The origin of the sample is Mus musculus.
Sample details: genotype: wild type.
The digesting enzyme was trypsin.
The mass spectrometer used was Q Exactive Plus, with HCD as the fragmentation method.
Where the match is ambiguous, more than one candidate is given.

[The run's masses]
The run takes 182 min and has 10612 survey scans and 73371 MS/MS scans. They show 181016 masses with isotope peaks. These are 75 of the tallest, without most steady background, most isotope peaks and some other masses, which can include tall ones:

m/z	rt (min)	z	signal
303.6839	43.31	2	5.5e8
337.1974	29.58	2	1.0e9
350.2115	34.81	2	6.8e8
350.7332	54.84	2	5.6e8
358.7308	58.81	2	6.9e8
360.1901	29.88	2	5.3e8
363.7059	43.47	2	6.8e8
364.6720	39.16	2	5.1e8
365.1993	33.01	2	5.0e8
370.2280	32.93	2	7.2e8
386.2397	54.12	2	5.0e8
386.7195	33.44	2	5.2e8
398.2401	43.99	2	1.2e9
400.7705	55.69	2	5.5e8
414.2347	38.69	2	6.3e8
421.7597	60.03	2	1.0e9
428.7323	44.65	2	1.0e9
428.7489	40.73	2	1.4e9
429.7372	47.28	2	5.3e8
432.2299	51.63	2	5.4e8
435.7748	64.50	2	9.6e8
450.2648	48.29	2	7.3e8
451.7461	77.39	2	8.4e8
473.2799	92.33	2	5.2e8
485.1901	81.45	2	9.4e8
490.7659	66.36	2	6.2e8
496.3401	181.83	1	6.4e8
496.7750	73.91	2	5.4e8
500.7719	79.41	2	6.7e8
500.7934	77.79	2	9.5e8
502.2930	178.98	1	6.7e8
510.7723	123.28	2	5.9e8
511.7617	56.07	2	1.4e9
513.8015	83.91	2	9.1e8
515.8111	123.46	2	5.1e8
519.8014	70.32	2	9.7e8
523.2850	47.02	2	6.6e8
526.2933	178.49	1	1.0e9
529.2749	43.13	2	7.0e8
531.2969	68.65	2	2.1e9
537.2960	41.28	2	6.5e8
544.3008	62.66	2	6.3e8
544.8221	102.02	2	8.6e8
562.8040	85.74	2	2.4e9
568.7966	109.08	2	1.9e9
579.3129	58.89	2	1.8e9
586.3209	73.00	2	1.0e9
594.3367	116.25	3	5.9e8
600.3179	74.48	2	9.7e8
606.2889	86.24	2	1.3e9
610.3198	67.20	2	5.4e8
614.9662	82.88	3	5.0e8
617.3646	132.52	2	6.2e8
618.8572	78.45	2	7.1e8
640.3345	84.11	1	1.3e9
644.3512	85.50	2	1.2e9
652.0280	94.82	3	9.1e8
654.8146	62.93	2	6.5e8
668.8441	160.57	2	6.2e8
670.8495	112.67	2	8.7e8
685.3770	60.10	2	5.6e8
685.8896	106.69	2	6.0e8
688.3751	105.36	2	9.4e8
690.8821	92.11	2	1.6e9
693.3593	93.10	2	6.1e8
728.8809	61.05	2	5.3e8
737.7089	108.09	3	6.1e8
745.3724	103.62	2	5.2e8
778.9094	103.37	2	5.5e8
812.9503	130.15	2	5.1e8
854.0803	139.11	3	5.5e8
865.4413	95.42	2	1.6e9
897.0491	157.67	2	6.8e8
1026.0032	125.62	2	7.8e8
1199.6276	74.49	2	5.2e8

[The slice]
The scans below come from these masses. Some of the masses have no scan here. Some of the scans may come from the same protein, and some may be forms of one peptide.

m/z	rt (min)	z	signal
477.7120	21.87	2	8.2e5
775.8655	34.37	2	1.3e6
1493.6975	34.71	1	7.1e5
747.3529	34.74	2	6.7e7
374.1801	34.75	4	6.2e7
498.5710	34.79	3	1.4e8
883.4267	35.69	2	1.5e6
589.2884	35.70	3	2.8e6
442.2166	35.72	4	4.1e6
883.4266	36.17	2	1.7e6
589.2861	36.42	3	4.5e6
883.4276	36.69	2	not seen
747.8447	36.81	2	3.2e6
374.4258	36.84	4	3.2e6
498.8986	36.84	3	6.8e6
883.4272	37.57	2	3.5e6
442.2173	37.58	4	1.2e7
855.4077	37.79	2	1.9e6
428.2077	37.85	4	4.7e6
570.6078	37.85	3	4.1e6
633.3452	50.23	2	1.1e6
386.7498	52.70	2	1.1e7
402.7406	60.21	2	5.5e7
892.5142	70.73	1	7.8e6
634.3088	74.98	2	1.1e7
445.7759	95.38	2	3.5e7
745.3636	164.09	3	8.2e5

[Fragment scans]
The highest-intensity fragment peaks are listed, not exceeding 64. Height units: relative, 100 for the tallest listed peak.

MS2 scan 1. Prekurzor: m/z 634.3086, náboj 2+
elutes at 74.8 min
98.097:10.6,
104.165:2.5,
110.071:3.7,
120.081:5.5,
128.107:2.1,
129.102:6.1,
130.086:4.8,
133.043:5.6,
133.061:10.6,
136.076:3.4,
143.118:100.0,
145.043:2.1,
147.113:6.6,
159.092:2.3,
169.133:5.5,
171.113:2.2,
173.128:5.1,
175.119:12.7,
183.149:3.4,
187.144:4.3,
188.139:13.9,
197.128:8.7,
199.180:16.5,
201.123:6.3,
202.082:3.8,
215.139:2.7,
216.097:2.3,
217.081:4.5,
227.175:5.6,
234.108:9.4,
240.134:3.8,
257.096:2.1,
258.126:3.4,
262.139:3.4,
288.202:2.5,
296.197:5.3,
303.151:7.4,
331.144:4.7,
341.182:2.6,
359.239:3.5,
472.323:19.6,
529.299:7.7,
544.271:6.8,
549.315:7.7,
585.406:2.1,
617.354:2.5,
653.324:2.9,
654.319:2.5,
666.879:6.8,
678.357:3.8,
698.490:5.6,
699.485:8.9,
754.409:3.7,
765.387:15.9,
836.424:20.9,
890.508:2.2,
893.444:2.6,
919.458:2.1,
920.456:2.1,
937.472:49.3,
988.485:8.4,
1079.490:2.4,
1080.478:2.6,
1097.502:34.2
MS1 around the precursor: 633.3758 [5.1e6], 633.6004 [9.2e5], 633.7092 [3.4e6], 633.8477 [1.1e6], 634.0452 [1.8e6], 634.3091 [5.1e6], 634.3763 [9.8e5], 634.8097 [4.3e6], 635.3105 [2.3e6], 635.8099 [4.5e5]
Possible sequences:
#1 (cam)-IC(cam)TASENFLR (prob. 0.80)
#2 something unlisted (prob. 0.20)
Peak identities: 120.08 imm. F | 133.04 imm. C(cam) | 143.12 a1 | 171.11 b1 | 175.12 y1 | 217.08 internal-SE | 288.20 y2 | 303.15 a2 | 331.14 b2 | 549.32 y4 | 678.36 y5 | 765.39 y6 | 836.42 y7 | 919.46 y8-H2O | 920.46 y8-H2O M+1 | 937.47 y8 | 1079.49 y9-H2O | 1080.48 y9-NH3 | 1097.50 y9

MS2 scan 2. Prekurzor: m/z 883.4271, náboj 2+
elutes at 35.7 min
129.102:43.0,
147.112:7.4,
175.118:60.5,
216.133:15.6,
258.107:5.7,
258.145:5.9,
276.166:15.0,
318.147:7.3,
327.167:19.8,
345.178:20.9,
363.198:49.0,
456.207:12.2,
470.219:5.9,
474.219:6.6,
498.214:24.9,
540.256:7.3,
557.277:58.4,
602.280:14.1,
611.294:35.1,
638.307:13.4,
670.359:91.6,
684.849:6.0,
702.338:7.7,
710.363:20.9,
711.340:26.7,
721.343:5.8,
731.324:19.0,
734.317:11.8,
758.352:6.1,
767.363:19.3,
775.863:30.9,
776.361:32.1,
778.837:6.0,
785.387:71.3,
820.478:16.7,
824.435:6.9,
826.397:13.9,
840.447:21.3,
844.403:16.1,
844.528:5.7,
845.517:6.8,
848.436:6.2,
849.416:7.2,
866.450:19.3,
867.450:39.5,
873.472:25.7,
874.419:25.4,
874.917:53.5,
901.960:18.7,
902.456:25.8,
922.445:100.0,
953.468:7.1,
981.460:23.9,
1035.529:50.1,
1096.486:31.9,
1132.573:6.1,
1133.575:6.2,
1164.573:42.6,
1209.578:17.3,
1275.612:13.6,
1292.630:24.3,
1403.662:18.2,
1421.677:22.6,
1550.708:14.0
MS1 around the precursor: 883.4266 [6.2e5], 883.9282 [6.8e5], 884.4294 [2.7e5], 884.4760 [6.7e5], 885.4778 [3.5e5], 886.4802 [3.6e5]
Possible sequences:
#1 SKEEQELHDIH(cam)STR (prob. 0.90)
Peak identities: 175.12 y1 | 216.13 b2 | 258.11 internal-EQ | 258.15 internal-KE | 276.17 y2 | 327.17 b3-H2O | 345.18 b3 | 363.20 y3 | 456.21 b4-H2O | 474.22 b4 | 540.26 y4-NH3 | 557.28 y4 | 602.28 b5 | 638.31 y10-NH3++ | 670.36 y5 | 702.34 b11++ | 711.34 y11++ | 731.32 b6 | 775.86 y12++ | 776.36 y12++ M+1 | 785.39 y6 | 826.40 b7-H2O | 844.40 b7 | 874.42 prec-H2O++ | 874.92 prec-NH3++ | 922.45 y7 | 953.47 a8 | 981.46 b8 | 1035.53 y8 | 1096.49 b9 | 1164.57 y9 | 1209.58 b10 | 1275.61 y10-NH3 | 1292.63 y10 | 1403.66 b11 | 1421.68 y11 | 1550.71 y12

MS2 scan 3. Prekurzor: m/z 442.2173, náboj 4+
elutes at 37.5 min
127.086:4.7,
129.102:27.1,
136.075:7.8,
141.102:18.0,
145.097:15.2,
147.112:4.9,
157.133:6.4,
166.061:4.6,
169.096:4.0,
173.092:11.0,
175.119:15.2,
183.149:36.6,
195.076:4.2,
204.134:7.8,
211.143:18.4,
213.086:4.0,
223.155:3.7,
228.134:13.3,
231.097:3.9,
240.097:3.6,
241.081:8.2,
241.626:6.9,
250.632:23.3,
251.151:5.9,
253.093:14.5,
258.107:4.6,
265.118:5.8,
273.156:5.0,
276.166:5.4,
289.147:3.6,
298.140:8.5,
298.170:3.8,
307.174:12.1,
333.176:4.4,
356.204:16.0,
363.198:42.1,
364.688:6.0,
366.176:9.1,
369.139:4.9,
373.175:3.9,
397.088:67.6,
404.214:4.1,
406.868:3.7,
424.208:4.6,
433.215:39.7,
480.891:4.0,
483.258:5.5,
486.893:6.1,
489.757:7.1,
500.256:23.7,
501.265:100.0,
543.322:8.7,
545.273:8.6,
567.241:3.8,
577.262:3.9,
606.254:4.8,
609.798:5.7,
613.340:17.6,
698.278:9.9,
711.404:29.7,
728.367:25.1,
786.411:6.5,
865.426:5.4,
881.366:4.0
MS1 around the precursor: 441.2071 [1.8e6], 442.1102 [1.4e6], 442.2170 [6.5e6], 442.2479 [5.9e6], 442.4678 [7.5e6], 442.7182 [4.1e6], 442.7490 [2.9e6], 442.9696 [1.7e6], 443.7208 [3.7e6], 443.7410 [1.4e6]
Same neutral mass as scan 2, in a different charge state, but 2 min later. A modification may sit on another residue here, which would move the fragments between the two sites. Recurring here: that scan's y1, y2 and y3.
Possible sequences:
#1 (cam)-SKEEQELHDIHSTR (prob. 0.50)
#2 SK(cam)EEQELHDIHSTR (prob. 0.20)
#3 something unlisted (prob. 0.30)
Localization is not certain.
Peak identities, taking the likeliest candidate: 175.12 y1 | 241.63 y4-H2O++ | 250.63 y4++ | 273.16 b2 | 276.17 y2 | 289.15 y7+++ | 298.17 y5-H2O++ | 307.17 y5++ | 363.20 y3 | 364.69 y6++ | 366.18 internal-LHD | 424.21 y7-H2O++ | 433.22 y7++ | 489.76 y8++ | 500.26 y4 | 545.27 y9-H2O++ | 577.26 b9++ | 609.80 y10-NH3++ | 613.34 y5 | 728.37 y6 | 865.43 y7

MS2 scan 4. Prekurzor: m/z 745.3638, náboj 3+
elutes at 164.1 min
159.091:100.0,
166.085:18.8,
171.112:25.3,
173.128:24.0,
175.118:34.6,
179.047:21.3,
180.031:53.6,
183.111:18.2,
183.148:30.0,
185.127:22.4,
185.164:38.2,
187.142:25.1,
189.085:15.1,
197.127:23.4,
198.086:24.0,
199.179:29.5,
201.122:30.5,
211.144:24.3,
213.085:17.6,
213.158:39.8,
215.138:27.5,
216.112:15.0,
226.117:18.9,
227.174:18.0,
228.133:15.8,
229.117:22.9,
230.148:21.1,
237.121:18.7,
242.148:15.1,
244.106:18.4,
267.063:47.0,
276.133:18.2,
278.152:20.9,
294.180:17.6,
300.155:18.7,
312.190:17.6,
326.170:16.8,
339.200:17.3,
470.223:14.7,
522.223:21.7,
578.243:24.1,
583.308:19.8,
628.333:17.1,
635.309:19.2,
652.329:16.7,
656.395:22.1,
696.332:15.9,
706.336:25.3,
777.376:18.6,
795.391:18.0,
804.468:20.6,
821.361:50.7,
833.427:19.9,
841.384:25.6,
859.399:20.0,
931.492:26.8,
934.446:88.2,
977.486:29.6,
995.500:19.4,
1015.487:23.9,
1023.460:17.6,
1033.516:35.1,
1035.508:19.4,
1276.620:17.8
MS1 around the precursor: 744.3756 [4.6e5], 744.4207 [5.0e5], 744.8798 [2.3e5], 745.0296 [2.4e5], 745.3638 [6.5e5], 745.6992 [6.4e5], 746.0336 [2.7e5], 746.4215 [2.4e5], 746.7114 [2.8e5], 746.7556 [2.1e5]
Possible sequences:
#1 VLVC(cam)GGDGTVGWVLDAIDEMK (prob. 0.99)
Peak identities: 159.09 imm. W | 185.16 a2 | 213.16 b2 | 278.15 y2 | 300.16 internal-LDA | 522.22 y4 | 635.31 y5 | 706.34 y6 | 821.36 y7 | 841.38 b9-H2O | 859.40 b9 | 934.45 y8 | 1015.49 b11 | 1033.52 y9 | 1276.62 y11

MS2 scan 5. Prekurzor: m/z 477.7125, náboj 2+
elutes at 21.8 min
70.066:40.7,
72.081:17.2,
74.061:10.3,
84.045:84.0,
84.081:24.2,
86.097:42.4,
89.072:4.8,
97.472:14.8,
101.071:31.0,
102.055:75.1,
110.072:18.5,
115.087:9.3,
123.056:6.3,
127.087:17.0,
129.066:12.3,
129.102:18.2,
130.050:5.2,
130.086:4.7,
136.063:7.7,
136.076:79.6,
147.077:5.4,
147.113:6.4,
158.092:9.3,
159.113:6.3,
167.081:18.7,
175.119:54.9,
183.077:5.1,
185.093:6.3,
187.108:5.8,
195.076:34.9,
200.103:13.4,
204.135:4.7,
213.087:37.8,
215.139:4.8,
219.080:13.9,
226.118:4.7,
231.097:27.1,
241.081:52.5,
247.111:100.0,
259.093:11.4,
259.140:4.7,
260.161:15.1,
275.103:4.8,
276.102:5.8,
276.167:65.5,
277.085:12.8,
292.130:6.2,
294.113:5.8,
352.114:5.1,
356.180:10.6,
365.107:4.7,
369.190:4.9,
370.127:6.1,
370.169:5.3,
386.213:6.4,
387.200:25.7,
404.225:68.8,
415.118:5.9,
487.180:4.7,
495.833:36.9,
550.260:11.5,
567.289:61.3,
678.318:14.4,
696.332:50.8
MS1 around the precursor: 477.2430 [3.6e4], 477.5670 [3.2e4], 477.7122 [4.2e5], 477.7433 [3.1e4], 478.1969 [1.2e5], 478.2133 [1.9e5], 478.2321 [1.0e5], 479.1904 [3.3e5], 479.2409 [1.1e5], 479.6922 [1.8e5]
Possible sequences:
#1 EEEYQTR (prob. 0.99)
Peak identities: 74.06 imm. T | 84.05 imm. E-H2O | 101.07 imm. Q | 102.06 a1 | 136.08 imm. Y | 158.09 y1-NH3 | 175.12 y1 | 231.10 a2 | 241.08 b2-H2O | 259.09 b2 | 259.14 y2-NH3 | 276.17 y2 | 292.13 internal-YQ | 370.13 b3-H2O | 386.21 y3-H2O | 387.20 y3-NH3 | 404.23 y3 | 550.26 y4-NH3 | 567.29 y4 | 678.32 y5-H2O | 696.33 y5

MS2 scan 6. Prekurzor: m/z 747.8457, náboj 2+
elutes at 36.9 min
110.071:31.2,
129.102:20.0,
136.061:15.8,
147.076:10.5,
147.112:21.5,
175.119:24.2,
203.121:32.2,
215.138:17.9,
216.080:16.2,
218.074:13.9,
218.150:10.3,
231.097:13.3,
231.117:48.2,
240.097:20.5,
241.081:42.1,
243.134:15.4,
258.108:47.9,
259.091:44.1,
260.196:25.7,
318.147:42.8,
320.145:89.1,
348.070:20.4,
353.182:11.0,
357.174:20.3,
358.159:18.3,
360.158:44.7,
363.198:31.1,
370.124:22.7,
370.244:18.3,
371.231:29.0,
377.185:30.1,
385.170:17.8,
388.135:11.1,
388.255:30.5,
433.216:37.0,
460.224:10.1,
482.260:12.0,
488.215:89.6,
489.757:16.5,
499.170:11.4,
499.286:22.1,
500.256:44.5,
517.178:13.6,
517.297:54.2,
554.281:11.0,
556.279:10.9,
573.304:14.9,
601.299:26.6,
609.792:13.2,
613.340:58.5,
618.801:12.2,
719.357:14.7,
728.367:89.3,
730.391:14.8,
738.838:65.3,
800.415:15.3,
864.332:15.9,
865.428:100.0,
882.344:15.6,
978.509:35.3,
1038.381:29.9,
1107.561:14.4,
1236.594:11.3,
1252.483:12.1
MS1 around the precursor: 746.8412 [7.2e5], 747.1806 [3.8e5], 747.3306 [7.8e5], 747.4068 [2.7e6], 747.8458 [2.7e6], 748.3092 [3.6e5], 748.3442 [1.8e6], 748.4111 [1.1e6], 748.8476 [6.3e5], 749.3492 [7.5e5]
Possible sequences:
#1 EEQ(deam)ELHDIHSTR (prob. 0.99)
Peak identities: 110.07 imm. H | 175.12 y1 | 215.14 internal-EL-CO | 231.10 a2 | 241.08 b2-H2O | 243.13 internal-EL | 259.09 b2 | 363.20 y3 | 370.12 b3-H2O | 388.14 b3 | 433.22 y7++ | 489.76 y8++ | 499.17 b4-H2O | 500.26 y4 | 517.18 b4 | 554.28 y9++ | 609.79 y10-H2O++ | 613.34 y5 | 618.80 y10++ | 728.37 y6 | 738.84 prec-H2O++ | 864.33 b7-H2O | 865.43 y7 | 882.34 b7 | 978.51 y8 | 1107.56 y9 | 1236.59 y10

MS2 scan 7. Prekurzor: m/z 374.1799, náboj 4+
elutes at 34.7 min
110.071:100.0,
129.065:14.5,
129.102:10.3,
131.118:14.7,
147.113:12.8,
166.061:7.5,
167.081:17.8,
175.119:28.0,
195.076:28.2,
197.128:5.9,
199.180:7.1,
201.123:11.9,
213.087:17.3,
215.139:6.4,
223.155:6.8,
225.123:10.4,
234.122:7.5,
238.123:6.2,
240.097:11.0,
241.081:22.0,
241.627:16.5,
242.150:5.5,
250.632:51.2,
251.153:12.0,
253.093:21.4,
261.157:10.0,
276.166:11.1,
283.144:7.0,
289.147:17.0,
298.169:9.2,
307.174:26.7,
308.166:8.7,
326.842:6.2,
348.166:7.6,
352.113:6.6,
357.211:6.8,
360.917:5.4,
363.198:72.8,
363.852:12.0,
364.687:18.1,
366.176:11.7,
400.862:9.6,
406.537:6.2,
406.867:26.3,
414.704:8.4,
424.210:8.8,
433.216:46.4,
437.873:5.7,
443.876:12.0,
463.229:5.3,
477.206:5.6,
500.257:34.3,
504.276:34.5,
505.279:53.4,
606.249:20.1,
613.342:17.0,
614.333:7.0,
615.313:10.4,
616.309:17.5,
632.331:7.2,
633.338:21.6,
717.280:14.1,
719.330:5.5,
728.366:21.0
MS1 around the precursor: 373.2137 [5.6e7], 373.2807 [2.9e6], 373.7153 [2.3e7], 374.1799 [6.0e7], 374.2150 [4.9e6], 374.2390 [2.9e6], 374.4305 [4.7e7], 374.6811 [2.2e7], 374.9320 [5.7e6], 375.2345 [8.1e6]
Relative to scan 6, this peptide measures about 0.99 Da lighter. The peaks in common include that scan's y1, y3, y4, y5, y6 and y7++.
Possible sequences:
#1 EEQELHDIHSTR (prob. 0.99)
Peak identities: 110.07 imm. H | 175.12 y1 | 241.08 b2-H2O | 241.63 y4-H2O++ | 250.63 y4++ | 253.09 internal-HD | 276.17 y2 | 289.15 y7+++ | 298.17 y5-H2O++ | 307.17 y5++ | 326.84 y8+++ | 363.20 y3 | 364.69 y6++ | 366.18 internal-LHD | 424.21 y7-H2O++ | 433.22 y7++ | 500.26 y4 | 613.34 y5 | 728.37 y6

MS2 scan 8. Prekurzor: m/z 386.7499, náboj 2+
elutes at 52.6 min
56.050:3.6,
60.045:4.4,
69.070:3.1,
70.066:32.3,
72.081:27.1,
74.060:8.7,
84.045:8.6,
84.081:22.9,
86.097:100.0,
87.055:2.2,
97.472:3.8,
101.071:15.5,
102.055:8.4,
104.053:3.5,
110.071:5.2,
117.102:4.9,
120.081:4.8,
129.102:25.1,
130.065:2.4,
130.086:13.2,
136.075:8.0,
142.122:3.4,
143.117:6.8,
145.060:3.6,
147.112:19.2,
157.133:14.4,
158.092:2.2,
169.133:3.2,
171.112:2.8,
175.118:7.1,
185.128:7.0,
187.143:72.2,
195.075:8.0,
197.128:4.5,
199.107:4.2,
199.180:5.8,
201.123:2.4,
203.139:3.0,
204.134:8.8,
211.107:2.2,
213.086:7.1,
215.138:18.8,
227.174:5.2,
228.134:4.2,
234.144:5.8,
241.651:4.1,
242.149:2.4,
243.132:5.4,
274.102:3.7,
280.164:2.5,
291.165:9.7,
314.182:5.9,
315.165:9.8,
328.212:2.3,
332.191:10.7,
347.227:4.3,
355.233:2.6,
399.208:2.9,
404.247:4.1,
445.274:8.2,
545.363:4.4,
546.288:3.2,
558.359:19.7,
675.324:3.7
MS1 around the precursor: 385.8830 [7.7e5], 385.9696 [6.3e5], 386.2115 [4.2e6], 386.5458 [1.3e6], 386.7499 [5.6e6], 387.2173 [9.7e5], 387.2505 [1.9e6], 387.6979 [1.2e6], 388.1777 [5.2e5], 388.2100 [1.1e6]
Possible sequences:
#1 VQVVSIK (prob. 0.50)
#2 LTLLNAK (prob. 0.20)
#3 something unlisted (prob. 0.30)
Another sequence also explains some of the peaks.
Peak identities, taking the likeliest candidate: 60.05 imm. S | 72.08 imm. V | 84.05 imm. Q-NH3 | 84.08 imm. K-NH3 | 86.10 imm. L/I | 101.07 imm. Q | 129.10 y1-H2O | 130.09 y1-NH3 | 147.11 y1 | 211.11 b2-NH3 | 215.14 y4-NH3++ | 228.13 b2 | 328.21 y6-H2O++ | 347.23 y3 | 545.36 y5

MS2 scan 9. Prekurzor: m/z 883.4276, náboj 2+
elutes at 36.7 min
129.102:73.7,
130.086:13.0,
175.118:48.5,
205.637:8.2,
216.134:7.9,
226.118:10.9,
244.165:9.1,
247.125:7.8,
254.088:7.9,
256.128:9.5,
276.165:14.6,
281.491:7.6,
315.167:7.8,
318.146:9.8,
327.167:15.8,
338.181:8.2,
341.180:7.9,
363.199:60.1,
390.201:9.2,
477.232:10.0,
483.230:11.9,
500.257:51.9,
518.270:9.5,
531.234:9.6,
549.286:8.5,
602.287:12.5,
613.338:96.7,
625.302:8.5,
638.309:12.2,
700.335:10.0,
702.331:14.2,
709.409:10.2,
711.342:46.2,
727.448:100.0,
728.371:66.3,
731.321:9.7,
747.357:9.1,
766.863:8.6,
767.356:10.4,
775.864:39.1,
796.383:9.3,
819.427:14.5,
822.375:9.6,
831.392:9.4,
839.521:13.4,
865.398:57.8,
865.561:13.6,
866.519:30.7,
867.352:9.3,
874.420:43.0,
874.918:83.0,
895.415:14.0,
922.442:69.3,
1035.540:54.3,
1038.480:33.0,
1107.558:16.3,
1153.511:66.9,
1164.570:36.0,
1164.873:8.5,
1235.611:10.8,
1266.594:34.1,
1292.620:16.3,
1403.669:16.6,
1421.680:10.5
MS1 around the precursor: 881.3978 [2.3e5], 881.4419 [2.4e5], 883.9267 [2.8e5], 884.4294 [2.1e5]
The same precursor as scan 2. A modification may sit on another residue here, which would move the fragments between the two sites. Recurring here: that scan's y3, y7, y8, y9, y10, y11, y11++ and y12++.
Possible sequences:
#1 SKEEQELH(cam)DIHSTR (prob. 0.90)
Peak identities: 175.12 y1 | 216.13 b2 | 276.17 y2 | 327.17 b3-H2O | 338.18 internal-IHS | 363.20 y3 | 483.23 y4-NH3 | 500.26 y4 | 518.27 y8++ | 602.29 b5 | 613.34 y5 | 638.31 y10-NH3++ | 702.33 b11++ | 711.34 y11++ | 728.37 y6 | 731.32 b6 | 766.86 y12-H2O++ | 767.36 y12-NH3++ | 775.86 y12++ | 796.38 b13++ | 831.39 y13-NH3++ | 874.42 prec-H2O++ | 874.92 prec-NH3++ | 922.44 y7 | 1035.54 y8 | 1038.48 b8 | 1153.51 b9 | 1164.57 y9 | 1266.59 b10 | 1292.62 y10 | 1403.67 b11 | 1421.68 y11

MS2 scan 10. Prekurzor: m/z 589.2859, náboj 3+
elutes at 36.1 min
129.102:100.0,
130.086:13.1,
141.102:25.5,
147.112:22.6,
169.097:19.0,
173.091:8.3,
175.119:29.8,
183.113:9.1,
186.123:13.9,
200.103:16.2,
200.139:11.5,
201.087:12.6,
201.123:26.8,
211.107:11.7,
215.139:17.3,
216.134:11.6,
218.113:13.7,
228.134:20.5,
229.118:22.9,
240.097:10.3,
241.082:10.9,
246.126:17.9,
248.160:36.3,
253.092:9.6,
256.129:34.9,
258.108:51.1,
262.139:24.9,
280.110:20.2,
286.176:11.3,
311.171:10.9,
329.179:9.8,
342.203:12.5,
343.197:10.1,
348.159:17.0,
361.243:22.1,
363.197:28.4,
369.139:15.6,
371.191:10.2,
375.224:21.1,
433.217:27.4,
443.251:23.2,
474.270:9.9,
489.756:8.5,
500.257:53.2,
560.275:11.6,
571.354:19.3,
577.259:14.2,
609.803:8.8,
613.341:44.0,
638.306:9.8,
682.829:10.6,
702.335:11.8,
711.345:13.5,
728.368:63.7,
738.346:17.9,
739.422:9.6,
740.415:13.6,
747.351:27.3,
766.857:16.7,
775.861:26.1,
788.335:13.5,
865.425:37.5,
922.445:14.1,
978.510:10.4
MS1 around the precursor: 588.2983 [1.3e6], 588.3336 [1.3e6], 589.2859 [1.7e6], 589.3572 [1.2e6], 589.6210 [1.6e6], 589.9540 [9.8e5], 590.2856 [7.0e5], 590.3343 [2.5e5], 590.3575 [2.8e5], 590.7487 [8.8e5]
Possible sequences:
#1 SK(cam)EEQELHDIHSTR (prob. 0.20)
#2 (cam)-SKEEQELHDIHSTR (prob. 0.20)
#3 SKE(cam)EQELHDIHSTR (prob. 0.15)
#4 SKEE(cam)QELHDIHSTR (prob. 0.05)
#5 something unlisted (prob. 0.40)
Localization is not certain.
Peak identities, taking the likeliest candidate: 175.12 y1 | 256.13 b2-NH3 | 363.20 y3 | 371.19 internal-QEL | 433.22 y7++ | 489.76 y8++ | 500.26 y4 | 560.28 y13+++ | 577.26 b9++ | 613.34 y5 | 682.83 y11++ | 702.34 b11++ | 711.35 y6-NH3 | 728.37 y6 | 738.35 y12-H2O++ | 747.35 y12++ | 788.34 b6 | 865.43 y7 | 978.51 y8

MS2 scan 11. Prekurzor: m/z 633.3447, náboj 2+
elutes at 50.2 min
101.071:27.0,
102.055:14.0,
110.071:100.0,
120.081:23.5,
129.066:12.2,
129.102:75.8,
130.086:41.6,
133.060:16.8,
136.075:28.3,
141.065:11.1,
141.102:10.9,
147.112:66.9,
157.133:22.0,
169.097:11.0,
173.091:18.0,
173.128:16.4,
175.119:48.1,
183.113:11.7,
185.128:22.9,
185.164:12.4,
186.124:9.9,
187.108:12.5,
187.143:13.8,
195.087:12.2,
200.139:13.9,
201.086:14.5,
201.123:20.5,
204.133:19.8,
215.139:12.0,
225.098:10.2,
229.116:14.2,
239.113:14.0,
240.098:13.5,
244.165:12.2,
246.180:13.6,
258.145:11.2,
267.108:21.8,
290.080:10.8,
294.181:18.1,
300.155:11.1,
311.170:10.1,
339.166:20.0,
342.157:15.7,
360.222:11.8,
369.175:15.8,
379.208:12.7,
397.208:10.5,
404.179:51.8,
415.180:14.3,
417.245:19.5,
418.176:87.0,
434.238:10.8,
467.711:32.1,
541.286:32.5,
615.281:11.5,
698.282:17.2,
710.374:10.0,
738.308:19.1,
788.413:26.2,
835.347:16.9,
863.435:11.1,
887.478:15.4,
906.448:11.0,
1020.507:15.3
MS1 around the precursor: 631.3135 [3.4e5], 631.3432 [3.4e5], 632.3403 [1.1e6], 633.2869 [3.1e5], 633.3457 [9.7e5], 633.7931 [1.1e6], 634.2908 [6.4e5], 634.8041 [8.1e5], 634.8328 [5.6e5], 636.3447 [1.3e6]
Possible sequences:
#1 AIGHVIEE(cam)GGVK (prob. 0.35)
#2 AIGHVIE(cam)EGGVK (prob. 0.30)
#3 something unlisted (prob. 0.35)
Localization is not certain.
Peak identities, taking the likeliest candidate: 102.06 imm. E | 110.07 imm. H | 129.10 y1-H2O | 130.09 y1-NH3 | 147.11 y1 | 157.13 a2 | 185.13 b2 | 246.18 y2 | 360.22 y4 | 379.21 b4 | 541.29 y10++ | 788.41 y7 | 887.48 y8 | 1020.51 b10

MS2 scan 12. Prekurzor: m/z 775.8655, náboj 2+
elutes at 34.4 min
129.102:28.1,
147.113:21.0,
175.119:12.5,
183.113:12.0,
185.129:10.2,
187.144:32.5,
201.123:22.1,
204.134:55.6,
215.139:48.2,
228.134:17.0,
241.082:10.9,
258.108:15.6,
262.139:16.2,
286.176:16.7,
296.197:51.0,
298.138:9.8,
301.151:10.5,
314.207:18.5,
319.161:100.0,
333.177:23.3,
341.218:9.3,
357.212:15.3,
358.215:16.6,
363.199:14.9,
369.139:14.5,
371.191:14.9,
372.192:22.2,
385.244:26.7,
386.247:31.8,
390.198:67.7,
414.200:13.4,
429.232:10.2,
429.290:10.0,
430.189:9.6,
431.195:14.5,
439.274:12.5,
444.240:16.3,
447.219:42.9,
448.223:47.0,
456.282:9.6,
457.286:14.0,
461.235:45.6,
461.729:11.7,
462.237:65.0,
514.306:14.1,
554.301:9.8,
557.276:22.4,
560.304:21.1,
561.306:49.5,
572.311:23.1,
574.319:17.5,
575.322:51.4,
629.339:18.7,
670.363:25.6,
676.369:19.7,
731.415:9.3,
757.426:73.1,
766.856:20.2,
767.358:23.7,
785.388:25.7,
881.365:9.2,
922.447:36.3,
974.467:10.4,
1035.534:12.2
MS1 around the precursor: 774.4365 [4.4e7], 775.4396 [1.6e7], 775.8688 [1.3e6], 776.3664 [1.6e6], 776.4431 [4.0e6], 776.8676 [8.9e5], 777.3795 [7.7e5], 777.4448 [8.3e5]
Compared with scan 7, this peptide measures about 57.03 Da heavier. The peaks in common include scan 7's y1 and y3. Shifted by that mass, divided by the ion's charge: that scan's y4 to 557.28, y5 to 670.36, y6 to 785.39, y7++ to 461.73.
Possible sequences:
#1 EEQELHDIH(cam)STR (prob. 0.90)
Peak identities: 175.12 y1 | 241.08 b2-H2O | 363.20 y3 | 369.14 b3-H2O | 461.73 y7++ | 557.28 y4 | 670.36 y5 | 766.86 prec-H2O++ | 767.36 prec-NH3++ | 785.39 y6 | 881.37 b7 | 922.45 y7 | 1035.53 y8

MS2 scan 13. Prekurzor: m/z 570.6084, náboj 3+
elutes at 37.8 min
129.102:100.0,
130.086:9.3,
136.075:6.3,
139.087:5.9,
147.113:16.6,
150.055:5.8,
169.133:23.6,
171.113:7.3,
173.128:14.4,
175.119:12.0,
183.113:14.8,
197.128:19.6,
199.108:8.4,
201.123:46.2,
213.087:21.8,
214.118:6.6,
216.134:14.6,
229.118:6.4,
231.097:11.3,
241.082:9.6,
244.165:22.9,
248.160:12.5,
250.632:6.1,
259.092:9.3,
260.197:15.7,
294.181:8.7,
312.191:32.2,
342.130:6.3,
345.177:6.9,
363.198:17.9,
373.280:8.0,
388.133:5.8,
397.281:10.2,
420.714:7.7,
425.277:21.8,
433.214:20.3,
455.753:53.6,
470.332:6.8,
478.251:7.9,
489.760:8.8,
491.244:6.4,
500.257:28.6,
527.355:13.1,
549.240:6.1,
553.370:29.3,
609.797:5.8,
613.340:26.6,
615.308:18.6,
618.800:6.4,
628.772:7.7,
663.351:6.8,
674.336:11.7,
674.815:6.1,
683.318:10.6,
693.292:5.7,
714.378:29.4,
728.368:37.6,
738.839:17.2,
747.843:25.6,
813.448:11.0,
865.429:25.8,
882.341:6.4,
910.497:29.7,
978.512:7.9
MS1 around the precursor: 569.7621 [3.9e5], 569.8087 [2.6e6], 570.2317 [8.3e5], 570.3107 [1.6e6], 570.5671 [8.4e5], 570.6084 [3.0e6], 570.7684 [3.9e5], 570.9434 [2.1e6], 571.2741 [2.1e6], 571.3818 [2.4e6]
Against scan 2, this peptide measures about 56.04 Da lighter. Shared peaks include that scan's b2, b3, y1 and y3. Moved by the same mass, divided by the ion's charge: that scan's y11++ to 683.32, y12++ to 747.84.
Possible sequences:
#1 SKEEQ(deam)ELHDIHSTR (prob. 0.95)
Peak identities: 175.12 y1 | 199.11 b2-NH3 | 216.13 b2 | 250.63 y4++ | 345.18 b3 | 363.20 y3 | 388.13 internal-EEQ(deam) | 433.21 y7++ | 489.76 y8++ | 500.26 y4 | 549.24 b9++ | 609.80 y10-H2O++ | 613.34 y5 | 618.80 y10++ | 674.82 y11-NH3++ | 683.32 y11++ | 728.37 y6 | 738.84 y12-H2O++ | 747.84 y12++ | 865.43 y7 | 978.51 y8

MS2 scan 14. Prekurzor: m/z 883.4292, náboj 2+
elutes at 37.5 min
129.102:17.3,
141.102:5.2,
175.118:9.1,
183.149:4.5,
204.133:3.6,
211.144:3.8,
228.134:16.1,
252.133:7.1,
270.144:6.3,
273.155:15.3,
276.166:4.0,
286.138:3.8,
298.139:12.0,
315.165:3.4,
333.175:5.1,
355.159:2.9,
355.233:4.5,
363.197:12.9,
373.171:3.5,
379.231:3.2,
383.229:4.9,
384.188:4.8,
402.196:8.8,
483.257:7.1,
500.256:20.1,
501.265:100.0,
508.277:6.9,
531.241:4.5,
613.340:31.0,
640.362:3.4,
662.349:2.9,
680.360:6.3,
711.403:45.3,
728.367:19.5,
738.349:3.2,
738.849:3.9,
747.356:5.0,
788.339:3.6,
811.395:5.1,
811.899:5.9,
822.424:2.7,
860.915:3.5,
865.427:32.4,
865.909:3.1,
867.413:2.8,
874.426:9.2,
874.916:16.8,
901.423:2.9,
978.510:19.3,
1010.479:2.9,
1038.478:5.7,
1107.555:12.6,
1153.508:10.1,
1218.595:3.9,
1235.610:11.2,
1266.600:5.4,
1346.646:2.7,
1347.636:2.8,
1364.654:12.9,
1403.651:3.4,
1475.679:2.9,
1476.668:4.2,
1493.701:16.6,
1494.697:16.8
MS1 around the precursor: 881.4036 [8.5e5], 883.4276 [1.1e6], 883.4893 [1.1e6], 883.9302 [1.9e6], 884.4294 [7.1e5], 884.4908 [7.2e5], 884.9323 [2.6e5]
Same precursor as scan 9. A modification may sit on another residue here, which would move the fragments between the two sites. Shared peaks include that scan's b10, b11, y1, y2, y3, y4, y5 and y6.
Possible sequences:
#1 (cam)-SKEEQELHDIHSTR (prob. 0.55)
#2 SK(cam)EEQELHDIHSTR (prob. 0.25)
#3 something unlisted (prob. 0.20)
Localization is not certain.
Peak identities, taking the likeliest candidate: 175.12 y1 | 273.16 b2 | 276.17 y2 | 363.20 y3 | 384.19 b3-H2O | 402.20 b3 | 500.26 y4 | 531.24 b4 | 613.34 y5 | 728.37 y6 | 738.35 y12-H2O++ | 738.85 y12-H2O++ M+1 | 747.36 y12++ | 788.34 b6 | 811.40 y13++ | 811.90 y13++ M+1 | 865.43 y7 | 874.43 prec-H2O++ | 874.92 prec-NH3++ | 901.42 b7 | 978.51 y8 | 1038.48 b8 | 1107.56 y9 | 1153.51 b9 | 1235.61 y10 | 1266.60 b10 | 1346.65 y11-H2O | 1347.64 y11-NH3 | 1364.65 y11 | 1403.65 b11 | 1475.68 y12-H2O | 1476.67 y12-NH3 | 1493.70 y12 | 1494.70 y12 M+1

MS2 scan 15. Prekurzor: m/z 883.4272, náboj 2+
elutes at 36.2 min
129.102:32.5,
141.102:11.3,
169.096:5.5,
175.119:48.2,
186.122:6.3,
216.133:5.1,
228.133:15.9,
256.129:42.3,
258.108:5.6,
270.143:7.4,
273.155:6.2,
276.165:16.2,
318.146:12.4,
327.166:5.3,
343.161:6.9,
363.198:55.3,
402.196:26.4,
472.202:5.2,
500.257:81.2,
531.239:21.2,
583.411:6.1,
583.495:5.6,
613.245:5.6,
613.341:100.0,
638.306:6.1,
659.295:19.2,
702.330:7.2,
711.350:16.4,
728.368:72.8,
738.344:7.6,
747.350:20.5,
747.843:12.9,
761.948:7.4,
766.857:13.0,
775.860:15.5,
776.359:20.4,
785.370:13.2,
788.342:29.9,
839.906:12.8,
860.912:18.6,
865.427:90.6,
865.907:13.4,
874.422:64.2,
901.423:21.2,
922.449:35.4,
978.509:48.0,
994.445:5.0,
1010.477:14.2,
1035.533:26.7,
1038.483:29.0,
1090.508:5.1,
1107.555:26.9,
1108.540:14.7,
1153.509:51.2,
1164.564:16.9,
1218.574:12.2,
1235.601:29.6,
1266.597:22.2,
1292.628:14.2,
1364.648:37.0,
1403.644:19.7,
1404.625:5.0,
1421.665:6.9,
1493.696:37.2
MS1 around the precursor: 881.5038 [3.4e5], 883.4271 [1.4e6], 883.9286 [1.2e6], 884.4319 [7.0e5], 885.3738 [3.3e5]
Same precursor as scan 2. A modification may sit on another residue here, which would move the fragments between the two sites. Recurring here: that scan's b11, b11++, y1, y2 and y3.
Possible sequences:
#1 (cam)-SKEEQELHDIHSTR (prob. 0.65)
#2 SK(cam)EEQELHDIHSTR (prob. 0.10)
#3 something unlisted (prob. 0.25)
Localization is not certain.
Peak identities, taking the likeliest candidate: 175.12 y1 | 256.13 b2-NH3 | 258.11 internal-EQ | 273.16 b2 | 276.17 y2 | 363.20 y3 | 402.20 b3 | 500.26 y4 | 531.24 b4 | 613.34 y5 | 659.30 b5 | 702.33 b11++ | 728.37 y6 | 738.34 y12-H2O++ | 747.35 y12++ | 788.34 b6 | 865.43 y7 | 874.42 prec-H2O++ | 901.42 b7 | 978.51 y8 | 1038.48 b8 | 1107.56 y9 | 1153.51 b9 | 1218.57 y10-NH3 | 1235.60 y10 | 1266.60 b10 | 1364.65 y11 | 1403.64 b11 | 1493.70 y12

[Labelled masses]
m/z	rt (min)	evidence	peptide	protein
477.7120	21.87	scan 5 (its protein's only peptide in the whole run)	EEEYQTR	Rims1 (rests on one peptide)
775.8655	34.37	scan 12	EEQELHDIH(cam)STR	Gpm6a
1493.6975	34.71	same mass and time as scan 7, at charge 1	EEQELHDIHSTR	Gpm6a
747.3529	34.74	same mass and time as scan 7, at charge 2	EEQELHDIHSTR	Gpm6a
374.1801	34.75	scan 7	EEQELHDIHSTR	Gpm6a
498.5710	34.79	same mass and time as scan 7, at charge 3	EEQELHDIHSTR	Gpm6a
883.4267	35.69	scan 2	SKEEQELHDIH(cam)STR	Gpm6a
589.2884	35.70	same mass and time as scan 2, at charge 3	SKEEQELHDIH(cam)STR	Gpm6a
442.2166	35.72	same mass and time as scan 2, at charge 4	SKEEQELHDIH(cam)STR	Gpm6a
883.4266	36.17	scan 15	(cam)-SKEEQELHDIHSTR (uncertain)	Gpm6a, if the peptide is right
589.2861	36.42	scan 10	SK(cam)EEQELHDIHSTR (only a guess)	Gpm6a, if the peptide is right
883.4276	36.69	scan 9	SKEEQELH(cam)DIHSTR	Gpm6a
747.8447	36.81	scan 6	EEQ(deam)ELHDIHSTR	Gpm6a
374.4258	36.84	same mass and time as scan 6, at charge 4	EEQ(deam)ELHDIHSTR	Gpm6a
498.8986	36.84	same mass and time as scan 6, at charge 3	EEQ(deam)ELHDIHSTR	Gpm6a
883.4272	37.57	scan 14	(cam)-SKEEQELHDIHSTR (uncertain)	Gpm6a, if the peptide is right
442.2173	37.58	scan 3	(cam)-SKEEQELHDIHSTR (uncertain)	Gpm6a, if the peptide is right
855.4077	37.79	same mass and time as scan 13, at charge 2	SKEEQ(deam)ELHDIHSTR	Gpm6a
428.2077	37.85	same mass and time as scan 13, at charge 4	SKEEQ(deam)ELHDIHSTR	Gpm6a
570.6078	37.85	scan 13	SKEEQ(deam)ELHDIHSTR	Gpm6a
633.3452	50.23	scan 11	AIGHVIEE(cam)GGVK (only a guess)	Septin3, if the peptide is right
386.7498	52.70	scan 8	VQVVSIK (only a guess)	-
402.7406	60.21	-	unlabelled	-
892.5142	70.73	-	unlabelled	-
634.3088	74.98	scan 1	(cam)-IC(cam)TASENFLR (uncertain)	Gpm6a, if the peptide is right
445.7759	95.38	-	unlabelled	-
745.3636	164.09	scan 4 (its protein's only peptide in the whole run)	VLVC(cam)GGDGTVGWVLDAIDEMK	Dgke (rests on one peptide)

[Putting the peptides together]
- Scans 2, 6, 7, 9, 12 and 13: 2 peptides of Neuronal membrane glycoprotein M6-a (Gpm6a, P35802). These scans cover residues 256-269 of its 278 residues. Scans 1, 3, 10, 14 and 15 may belong here too.